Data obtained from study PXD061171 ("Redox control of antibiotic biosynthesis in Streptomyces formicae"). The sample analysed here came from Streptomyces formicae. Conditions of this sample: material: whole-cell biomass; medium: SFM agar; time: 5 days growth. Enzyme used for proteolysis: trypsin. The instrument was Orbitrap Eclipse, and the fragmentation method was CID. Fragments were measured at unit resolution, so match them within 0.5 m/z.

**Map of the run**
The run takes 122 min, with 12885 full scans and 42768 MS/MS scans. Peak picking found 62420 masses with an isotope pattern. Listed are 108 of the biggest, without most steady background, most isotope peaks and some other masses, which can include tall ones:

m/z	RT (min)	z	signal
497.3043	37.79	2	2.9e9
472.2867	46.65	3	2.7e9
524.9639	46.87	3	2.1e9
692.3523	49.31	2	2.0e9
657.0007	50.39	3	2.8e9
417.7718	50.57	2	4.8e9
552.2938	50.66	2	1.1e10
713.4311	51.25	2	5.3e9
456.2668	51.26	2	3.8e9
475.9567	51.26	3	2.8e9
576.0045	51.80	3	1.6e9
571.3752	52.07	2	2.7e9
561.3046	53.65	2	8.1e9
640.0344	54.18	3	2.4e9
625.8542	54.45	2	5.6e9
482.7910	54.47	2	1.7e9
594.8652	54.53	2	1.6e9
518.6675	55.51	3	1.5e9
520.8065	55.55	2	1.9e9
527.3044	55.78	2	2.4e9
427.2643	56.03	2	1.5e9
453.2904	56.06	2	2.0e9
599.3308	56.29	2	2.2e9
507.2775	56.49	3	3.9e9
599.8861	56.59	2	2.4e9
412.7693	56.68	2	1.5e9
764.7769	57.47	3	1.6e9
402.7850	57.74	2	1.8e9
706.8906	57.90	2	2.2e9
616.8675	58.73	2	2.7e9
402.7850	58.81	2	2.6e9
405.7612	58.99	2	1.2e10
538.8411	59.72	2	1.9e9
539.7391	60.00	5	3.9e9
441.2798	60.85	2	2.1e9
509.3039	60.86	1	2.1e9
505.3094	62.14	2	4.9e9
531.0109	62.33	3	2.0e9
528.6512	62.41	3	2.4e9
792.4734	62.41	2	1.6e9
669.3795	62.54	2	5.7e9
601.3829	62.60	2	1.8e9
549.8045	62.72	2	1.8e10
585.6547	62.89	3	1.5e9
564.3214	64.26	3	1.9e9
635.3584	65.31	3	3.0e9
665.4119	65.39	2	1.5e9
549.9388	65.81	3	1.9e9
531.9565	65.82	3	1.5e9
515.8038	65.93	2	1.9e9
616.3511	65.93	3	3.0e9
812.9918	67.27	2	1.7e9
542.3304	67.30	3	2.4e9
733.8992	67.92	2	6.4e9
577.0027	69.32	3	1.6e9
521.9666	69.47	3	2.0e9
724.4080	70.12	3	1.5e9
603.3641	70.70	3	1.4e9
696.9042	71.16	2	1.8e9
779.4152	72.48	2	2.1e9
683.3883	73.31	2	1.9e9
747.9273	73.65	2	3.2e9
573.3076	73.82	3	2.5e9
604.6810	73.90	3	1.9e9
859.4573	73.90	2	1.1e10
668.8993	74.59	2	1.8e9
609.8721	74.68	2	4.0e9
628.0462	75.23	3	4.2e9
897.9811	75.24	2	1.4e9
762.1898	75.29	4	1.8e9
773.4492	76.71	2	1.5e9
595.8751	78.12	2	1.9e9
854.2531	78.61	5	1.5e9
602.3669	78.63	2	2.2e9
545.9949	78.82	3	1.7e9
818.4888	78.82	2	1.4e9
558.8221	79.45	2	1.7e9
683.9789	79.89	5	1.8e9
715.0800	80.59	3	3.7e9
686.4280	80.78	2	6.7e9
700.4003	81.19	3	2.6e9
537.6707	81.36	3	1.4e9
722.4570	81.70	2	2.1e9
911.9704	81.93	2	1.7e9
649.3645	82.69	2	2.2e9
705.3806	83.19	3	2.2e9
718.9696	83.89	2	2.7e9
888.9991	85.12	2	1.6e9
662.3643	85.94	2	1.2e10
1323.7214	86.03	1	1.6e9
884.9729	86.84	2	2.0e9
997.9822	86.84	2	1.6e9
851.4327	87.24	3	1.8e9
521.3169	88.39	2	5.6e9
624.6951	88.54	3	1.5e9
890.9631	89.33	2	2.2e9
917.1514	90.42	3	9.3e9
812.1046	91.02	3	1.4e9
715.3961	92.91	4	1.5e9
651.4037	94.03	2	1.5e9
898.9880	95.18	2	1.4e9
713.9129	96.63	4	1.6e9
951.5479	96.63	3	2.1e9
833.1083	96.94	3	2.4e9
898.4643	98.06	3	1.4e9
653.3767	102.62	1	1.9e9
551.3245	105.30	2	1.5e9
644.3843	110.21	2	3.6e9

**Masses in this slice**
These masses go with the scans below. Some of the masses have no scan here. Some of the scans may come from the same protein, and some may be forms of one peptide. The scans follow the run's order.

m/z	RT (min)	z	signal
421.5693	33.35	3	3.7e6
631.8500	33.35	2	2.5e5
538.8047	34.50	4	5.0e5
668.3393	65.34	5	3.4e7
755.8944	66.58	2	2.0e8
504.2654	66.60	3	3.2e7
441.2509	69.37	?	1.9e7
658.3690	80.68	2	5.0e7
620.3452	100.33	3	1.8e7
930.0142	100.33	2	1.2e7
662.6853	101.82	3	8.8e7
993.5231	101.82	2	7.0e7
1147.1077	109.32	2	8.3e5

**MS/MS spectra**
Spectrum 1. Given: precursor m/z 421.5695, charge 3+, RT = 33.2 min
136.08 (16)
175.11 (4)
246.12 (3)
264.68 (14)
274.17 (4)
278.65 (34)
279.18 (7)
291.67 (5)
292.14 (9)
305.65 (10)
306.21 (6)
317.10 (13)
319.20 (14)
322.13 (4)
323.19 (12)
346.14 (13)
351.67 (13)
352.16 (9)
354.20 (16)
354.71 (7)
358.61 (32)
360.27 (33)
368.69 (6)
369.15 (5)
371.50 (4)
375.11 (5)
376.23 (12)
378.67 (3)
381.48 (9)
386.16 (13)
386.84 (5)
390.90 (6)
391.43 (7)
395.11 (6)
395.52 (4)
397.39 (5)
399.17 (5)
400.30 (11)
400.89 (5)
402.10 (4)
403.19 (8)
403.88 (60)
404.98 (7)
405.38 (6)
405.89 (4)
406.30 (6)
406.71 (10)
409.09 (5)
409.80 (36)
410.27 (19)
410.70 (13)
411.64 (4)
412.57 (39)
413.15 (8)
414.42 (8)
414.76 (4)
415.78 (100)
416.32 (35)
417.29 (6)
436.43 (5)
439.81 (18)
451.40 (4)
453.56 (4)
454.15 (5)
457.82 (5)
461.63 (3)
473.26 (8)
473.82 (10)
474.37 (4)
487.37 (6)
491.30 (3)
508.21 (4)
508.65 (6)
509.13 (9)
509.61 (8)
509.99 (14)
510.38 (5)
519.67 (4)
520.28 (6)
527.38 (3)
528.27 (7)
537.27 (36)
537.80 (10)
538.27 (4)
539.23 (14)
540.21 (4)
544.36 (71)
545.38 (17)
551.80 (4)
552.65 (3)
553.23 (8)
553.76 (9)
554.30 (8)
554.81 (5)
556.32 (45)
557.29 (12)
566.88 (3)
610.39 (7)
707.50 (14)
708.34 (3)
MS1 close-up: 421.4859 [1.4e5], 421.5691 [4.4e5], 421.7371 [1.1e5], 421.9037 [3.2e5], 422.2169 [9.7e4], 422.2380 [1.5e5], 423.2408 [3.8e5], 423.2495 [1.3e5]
Matched peaks: 175.11: y1, 246.12: y2, 317.10: y3, 416.32: y4, 544.36: y5, 707.50: y6, 354.20: y6++, 556.32: b2, 278.65: b2++, 360.27: b3++, 473.82: b5++, 539.23: b2-NH3, 415.78: prec-H2O+++, 136.08: Y immonium, 417.29: y4 isotope, 540.21: b2-NH3 isotope, 545.38: y5 isotope, 557.29: b2 isotope, 708.34: y6 isotope
Call: [TMTpro]-NHYQVAAR
P(correct): 0.99

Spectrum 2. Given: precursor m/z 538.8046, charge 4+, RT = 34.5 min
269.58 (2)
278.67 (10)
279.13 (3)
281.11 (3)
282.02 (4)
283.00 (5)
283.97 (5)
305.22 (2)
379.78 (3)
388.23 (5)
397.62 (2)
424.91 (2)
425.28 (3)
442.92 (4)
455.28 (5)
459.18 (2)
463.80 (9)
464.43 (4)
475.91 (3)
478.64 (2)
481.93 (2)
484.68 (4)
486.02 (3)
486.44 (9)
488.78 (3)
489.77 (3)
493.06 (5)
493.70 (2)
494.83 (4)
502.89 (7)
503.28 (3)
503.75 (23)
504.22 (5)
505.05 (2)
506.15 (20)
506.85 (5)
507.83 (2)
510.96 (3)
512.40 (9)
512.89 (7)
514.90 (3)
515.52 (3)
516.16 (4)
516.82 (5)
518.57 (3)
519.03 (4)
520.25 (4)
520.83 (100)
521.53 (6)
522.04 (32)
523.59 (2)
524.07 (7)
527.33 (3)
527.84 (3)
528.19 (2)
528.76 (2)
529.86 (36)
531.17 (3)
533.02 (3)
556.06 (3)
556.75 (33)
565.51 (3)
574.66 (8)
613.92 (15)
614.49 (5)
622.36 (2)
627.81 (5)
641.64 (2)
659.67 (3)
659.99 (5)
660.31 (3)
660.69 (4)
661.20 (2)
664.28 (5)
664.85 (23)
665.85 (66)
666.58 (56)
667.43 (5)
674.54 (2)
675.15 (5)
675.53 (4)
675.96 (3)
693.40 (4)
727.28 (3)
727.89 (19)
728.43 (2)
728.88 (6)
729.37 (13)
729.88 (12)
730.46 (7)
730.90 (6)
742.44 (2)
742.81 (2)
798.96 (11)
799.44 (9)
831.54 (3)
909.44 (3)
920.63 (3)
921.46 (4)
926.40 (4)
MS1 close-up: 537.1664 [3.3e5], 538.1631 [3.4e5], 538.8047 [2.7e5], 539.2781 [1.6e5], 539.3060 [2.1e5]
Matched peaks: 556.75: y4, 463.80: y8++, 521.53: b2, 613.92: b6++, 798.96: b10++
Call: [TMTpro]-SETATK[TMTpro]PSGEQRPR
P(correct): 0.90

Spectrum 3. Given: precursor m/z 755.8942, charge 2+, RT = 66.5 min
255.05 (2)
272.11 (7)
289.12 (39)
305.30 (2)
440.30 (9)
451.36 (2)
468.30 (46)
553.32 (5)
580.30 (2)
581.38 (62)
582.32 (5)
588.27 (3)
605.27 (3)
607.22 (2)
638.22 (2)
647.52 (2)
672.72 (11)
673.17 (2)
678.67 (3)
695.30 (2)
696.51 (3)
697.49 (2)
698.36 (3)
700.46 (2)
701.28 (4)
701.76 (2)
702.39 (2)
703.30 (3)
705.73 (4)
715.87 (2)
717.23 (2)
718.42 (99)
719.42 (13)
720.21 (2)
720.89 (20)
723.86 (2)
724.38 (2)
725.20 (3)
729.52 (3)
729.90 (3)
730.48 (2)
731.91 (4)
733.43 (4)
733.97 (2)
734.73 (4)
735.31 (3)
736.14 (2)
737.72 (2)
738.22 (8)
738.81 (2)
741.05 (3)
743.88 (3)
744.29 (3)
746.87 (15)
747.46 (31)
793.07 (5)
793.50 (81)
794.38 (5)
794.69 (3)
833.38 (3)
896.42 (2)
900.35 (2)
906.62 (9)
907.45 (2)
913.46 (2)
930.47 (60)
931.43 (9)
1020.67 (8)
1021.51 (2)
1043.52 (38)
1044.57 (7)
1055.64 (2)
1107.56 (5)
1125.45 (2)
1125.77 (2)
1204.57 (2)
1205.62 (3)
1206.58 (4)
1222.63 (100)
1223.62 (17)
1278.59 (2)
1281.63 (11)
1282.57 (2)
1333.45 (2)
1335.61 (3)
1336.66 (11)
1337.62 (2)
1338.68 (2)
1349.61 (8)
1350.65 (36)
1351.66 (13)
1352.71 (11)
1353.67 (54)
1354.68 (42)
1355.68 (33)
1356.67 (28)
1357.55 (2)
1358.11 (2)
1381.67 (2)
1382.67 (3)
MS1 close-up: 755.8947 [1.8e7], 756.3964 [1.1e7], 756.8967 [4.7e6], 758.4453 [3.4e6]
Matched peaks: 289.12: y2, 605.27: y5, 718.42: y6, 833.38: y7, 930.47: y8, 1043.52: y9, 468.30: b1, 581.38: b2, 793.50: b4, 906.62: b5, 1020.67: b6, 1107.56: b7, 1222.63: b8, 1336.66: b9, 272.11: y2-NH3, 588.27: y5-NH3, 701.28: y6-NH3, 1204.57: b8-H2O, 1205.62: b8-NH3, 440.30: a1, 553.32: a2, 746.87: prec-H2O++, 582.32: b2 isotope, 719.42: y6 isotope, 794.38: b4 isotope, 907.45: b5 isotope, 931.43: y8 isotope, 1021.51: b6 isotope, 1044.57: y9 isotope, 1223.62: b8 isotope, 1337.62: b9 isotope
Call: [TMTpro]-YLPDLNSDNR
P(correct): 0.99

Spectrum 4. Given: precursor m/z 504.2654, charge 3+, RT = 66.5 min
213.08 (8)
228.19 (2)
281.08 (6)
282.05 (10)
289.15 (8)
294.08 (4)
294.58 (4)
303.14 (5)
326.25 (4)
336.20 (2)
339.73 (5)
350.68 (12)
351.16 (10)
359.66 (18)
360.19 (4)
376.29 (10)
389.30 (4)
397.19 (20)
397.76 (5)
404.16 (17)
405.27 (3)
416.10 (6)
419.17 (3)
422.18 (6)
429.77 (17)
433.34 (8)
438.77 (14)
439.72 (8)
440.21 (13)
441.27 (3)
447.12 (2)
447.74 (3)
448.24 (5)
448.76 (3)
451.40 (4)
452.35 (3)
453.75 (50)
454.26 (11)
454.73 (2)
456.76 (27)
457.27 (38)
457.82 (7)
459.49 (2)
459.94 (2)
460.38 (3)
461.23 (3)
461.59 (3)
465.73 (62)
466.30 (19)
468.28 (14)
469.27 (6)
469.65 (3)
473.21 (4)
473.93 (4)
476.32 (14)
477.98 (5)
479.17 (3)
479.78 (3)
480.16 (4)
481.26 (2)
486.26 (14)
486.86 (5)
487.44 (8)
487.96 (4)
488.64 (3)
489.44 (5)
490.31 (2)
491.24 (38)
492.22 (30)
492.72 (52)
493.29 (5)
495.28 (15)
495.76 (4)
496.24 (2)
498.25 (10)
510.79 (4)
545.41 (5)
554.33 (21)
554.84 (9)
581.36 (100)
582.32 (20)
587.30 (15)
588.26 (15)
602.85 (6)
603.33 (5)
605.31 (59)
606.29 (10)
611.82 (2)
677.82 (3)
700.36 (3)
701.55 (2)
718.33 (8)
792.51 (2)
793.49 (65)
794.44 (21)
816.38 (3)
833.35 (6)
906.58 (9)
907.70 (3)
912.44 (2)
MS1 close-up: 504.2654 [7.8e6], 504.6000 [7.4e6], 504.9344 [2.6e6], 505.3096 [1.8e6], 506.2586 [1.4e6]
The same neutral mass as scan 3, at another charge and at about the same time. Recurring here: that scan's b1, b2, b4, b5, y2, y5, y6 and y7.
Matched peaks: 289.15: y2, 404.16: y3, 491.24: y4, 605.31: y5, 303.14: y5++, 718.33: y6, 359.66: y6++, 833.35: y7, 465.73: y8++, 468.28: b1, 581.36: b2, 793.49: b4, 906.58: b5, 453.75: b5++, 554.33: b7++, 473.21: y4-H2O, 587.30: y5-H2O, 350.68: y6-H2O++, 456.76: y8-H2O++, 440.21: a1, 498.25: prec-H2O+++, 405.27: y3 isotope, 469.27: b1 isotope, 582.32: b2 isotope, 606.29: y5 isotope, 794.44: b4 isotope, 907.70: b5 isotope
Call: [TMTpro]-YLPDLNSDNR
P(correct): 0.99

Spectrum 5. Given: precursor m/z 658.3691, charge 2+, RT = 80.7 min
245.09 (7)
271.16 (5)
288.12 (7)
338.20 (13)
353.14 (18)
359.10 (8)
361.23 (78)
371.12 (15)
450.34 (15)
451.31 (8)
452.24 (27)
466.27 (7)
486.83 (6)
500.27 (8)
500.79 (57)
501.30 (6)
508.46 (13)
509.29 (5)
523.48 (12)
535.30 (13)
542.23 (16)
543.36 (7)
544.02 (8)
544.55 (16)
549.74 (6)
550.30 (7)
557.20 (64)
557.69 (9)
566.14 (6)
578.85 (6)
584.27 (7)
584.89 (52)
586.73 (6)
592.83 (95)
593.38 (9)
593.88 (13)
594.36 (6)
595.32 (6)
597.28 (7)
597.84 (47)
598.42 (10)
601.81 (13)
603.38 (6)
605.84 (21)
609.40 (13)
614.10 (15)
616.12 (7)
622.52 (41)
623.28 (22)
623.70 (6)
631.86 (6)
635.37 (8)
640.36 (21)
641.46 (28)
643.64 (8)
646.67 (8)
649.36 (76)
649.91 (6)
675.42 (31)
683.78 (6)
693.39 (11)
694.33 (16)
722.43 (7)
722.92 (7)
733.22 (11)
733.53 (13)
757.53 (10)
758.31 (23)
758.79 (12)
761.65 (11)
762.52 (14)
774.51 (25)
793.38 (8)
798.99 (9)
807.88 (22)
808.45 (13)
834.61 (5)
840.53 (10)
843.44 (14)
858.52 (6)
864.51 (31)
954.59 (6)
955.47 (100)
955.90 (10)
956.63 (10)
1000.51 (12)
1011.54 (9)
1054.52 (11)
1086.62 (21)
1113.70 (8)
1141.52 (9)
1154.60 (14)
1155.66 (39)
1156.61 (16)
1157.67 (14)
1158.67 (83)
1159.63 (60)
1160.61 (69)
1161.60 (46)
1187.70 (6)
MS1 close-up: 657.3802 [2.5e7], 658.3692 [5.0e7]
Matched peaks: 361.23: y3, 623.28: y5, 694.33: y6, 793.38: y7, 864.51: y8, 452.24: b1, 622.52: b3, 693.39: b4, 840.53: b5, 955.47: b6, 1054.52: b7, 1141.52: b8, 245.09: y2-NH3, 675.42: b4-H2O, 649.36: prec-H2O++
Call: [TMTpro]-FAVAFDVSR
P(correct): 0.99

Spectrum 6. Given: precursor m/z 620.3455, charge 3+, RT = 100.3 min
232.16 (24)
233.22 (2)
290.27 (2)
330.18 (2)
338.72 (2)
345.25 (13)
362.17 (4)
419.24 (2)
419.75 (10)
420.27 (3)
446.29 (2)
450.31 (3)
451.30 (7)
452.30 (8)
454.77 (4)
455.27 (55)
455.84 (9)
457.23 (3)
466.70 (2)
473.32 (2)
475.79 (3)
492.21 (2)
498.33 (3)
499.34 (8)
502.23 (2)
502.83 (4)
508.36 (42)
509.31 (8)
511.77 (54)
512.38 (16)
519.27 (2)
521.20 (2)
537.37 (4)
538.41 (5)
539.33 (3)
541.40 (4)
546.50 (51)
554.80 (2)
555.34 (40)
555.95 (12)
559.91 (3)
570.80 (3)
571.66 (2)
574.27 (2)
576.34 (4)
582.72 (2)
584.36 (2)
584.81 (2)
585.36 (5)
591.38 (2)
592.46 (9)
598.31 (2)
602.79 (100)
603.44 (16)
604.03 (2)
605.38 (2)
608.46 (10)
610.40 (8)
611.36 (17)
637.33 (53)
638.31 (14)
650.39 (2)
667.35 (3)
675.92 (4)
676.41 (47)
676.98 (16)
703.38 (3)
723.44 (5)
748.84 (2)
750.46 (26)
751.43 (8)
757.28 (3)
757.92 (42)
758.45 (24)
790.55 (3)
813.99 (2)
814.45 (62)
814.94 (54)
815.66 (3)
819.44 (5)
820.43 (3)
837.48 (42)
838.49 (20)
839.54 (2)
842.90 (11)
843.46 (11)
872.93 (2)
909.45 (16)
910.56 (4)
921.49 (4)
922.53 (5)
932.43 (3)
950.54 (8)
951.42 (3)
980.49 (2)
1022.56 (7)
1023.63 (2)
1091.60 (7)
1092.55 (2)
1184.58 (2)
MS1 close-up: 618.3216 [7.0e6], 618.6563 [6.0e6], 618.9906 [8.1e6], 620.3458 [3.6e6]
Matched peaks: 232.16: y2, 345.25: y3, 508.36: y4, 637.33: y5, 750.46: y6, 837.48: y7, 950.54: y8, 475.79: y8++, 610.40: b3, 723.44: b4, 909.45: b6, 455.27: b6++, 1022.56: b7, 555.34: b8++, 676.41: b10++, 757.92: b11++, 814.45: b12++, 842.90: b13++, 819.44: y7-H2O, 1091.60: b8-H2O, 546.50: b8-H2O++, 602.79: b9-H2O++, 511.77: b7++ or y9++, 509.31: y4 isotope, 638.31: y5 isotope, 751.43: y6 isotope, 910.56: b6 isotope, 951.42: y8 isotope, 1023.63: b7 isotope, 1092.55: b8-H2O isotope
Call: [TMTpro]-SFALDALSLEYLGR
P(correct): 0.99

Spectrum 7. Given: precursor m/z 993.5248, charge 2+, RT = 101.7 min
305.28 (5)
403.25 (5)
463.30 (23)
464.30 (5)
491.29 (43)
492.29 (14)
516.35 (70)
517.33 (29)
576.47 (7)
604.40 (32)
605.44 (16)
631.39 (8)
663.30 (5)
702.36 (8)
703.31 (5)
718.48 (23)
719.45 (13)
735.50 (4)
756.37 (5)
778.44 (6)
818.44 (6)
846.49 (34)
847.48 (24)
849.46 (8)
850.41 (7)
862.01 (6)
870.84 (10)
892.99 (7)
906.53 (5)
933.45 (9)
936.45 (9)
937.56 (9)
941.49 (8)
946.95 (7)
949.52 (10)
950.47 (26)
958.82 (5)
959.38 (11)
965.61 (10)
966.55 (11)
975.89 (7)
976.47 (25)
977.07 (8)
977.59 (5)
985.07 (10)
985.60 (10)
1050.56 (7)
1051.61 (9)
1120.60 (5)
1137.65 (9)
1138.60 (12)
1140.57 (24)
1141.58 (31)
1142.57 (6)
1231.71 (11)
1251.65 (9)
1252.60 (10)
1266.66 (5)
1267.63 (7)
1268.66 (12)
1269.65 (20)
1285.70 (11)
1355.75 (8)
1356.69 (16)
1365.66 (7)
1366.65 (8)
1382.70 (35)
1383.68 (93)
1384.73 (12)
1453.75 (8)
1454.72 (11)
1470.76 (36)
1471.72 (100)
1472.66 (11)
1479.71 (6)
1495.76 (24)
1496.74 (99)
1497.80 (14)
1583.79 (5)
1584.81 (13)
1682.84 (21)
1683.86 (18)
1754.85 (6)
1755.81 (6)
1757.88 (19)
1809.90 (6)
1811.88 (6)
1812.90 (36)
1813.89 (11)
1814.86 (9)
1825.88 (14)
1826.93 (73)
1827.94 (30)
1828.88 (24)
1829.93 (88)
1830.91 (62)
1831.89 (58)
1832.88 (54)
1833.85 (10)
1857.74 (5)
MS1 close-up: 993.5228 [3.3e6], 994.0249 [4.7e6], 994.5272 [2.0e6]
Matched peaks: 403.25: y3, 516.35: y4, 631.39: y5, 702.36: y6, 849.46: y7, 936.45: y8, 1140.57: y10, 1268.66: y11, 1382.70: y12, 1495.76: y13, 491.29: b1, 604.40: b2, 718.48: b3, 846.49: b4, 1050.56: b6, 1137.65: b7, 1355.75: b9, 1470.76: b10, 1583.79: b11, 1682.84: b12, 1811.88: b13, 1251.65: y11-NH3, 1365.66: y12-NH3, 1120.60: b7-NH3, 1266.66: b8-H2O, 1267.63: b8-NH3, 1453.75: b10-NH3, 463.30: a1, 576.47: a2, 818.44: a4, 965.61: a5, 976.47: b5-NH3 or y9-NH3, 492.29: b1 isotope, 517.33: y4 isotope, 605.44: b2 isotope, 719.45: b3 isotope, 847.48: b4 isotope, 1683.86: b12 isotope
Call: [TMTpro]-WINQFGSFADLVER
P(correct): 0.99

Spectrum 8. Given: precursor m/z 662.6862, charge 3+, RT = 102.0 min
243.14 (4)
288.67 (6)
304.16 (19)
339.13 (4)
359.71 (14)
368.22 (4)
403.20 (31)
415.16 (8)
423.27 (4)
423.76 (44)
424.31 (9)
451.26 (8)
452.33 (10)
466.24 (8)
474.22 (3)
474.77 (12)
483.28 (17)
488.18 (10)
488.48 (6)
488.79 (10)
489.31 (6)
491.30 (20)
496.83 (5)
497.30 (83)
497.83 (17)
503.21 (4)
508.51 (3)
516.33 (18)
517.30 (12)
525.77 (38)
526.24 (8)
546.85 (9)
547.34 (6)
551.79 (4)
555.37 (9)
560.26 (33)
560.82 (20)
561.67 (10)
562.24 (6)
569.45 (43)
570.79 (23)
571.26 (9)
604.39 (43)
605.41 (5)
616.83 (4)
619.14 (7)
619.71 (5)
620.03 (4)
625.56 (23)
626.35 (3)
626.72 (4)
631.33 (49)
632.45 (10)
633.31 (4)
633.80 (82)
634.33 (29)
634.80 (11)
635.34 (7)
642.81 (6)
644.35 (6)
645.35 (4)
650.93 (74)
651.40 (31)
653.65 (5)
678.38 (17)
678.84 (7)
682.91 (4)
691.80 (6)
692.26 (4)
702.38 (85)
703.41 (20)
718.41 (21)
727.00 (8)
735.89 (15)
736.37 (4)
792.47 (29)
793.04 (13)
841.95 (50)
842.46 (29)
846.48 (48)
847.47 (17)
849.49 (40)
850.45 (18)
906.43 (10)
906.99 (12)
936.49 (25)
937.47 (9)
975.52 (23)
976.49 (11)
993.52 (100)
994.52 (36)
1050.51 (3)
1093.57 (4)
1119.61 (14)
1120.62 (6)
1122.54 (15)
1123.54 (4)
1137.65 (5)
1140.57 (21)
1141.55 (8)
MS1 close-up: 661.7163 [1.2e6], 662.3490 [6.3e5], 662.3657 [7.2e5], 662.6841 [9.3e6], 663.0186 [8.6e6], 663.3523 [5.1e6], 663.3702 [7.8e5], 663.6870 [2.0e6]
The same neutral mass as scan 7, at another charge and at about the same time. Recurring here: that scan's b7, y3, y4, y5, y6, y7, y8 and y10.
Matched peaks: 304.16: y2, 403.20: y3, 516.33: y4, 631.33: y5, 702.38: y6, 849.49: y7, 936.49: y8, 497.30: y9++, 1140.57: y10, 570.79: y10++, 691.80: y12++, 491.30: b1, 604.39: b2, 718.41: b3, 846.48: b4, 1050.51: b6, 1137.65: b7, 569.45: b7++, 642.81: b8++, 678.38: b9++, 735.89: b10++, 792.47: b11++, 841.95: b12++, 906.43: b13++, 1122.54: y10-H2O, 1119.61: b7-H2O, 560.26: b7-H2O++, 633.80: b8-H2O++, 975.52: b5-H2O or y9-H2O, 993.52: y9 or b5, 605.41: b2 isotope, 632.45: y5 isotope, 703.41: y6 isotope, 847.47: b4 isotope, 850.45: y7 isotope, 937.47: y8 isotope, 1141.55: y10 isotope
Call: [TMTpro]-WINQFGSFADLVER
P(correct): 0.99

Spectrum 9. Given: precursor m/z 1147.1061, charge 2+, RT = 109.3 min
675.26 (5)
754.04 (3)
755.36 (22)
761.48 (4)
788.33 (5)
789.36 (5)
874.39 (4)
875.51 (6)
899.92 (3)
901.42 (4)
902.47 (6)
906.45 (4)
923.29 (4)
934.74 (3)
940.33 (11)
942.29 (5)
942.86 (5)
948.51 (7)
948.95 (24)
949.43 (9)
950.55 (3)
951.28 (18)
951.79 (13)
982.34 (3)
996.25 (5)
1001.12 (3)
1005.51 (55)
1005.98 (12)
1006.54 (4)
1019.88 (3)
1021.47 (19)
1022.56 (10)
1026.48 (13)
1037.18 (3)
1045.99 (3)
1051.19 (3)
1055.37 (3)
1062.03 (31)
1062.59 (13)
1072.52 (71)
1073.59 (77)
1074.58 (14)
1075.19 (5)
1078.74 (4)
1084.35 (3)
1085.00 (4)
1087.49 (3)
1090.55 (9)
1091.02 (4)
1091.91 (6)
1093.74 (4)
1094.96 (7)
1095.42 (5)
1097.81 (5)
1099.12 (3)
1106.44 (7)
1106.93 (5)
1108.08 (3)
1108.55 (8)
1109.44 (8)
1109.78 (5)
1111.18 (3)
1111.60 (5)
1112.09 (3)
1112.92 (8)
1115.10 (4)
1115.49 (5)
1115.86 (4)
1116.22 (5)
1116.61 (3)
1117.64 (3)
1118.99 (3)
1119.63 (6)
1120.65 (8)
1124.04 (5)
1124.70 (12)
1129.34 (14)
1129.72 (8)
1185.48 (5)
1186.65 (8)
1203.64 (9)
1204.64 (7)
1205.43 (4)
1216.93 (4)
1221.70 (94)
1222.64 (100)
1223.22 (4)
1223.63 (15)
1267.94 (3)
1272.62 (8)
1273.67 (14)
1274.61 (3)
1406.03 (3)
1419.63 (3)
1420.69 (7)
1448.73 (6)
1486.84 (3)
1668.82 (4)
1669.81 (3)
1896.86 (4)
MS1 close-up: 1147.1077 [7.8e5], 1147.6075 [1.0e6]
Matched peaks: no ion series assigned
Call: no confident match

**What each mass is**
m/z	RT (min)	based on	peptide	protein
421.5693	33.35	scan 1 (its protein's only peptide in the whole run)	[TMTpro]-NHYQVAAR	UbiD family decarboxylase associated with menaquinone via futalosine (A0A291QDH7) (rests on one peptide)
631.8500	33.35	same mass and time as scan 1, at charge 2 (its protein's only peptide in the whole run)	[TMTpro]-NHYQVAAR	UbiD family decarboxylase associated with menaquinone via futalosine (A0A291QDH7) (rests on one peptide)
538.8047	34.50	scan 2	[TMTpro]-SETATK[TMTpro]PSGEQRPR	polA
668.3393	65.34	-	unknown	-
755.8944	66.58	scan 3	[TMTpro]-YLPDLNSDNR	polA
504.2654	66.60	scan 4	[TMTpro]-YLPDLNSDNR	polA
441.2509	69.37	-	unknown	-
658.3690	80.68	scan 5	[TMTpro]-FAVAFDVSR	polA
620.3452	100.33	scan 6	[TMTpro]-SFALDALSLEYLGR	polA
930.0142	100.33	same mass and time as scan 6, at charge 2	[TMTpro]-SFALDALSLEYLGR	polA
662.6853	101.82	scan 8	[TMTpro]-WINQFGSFADLVER	polA
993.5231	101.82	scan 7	[TMTpro]-WINQFGSFADLVER	polA
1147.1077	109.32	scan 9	unknown	-

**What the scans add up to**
- Scans 2, 3, 4, 5, 6, 7 and 8: 5 peptides of DNA polymerase I (polA, A0A291Q672). These scans cover residues 10-23, 75-83, 225-238, 443-456 and 808-817 of its 913 residues.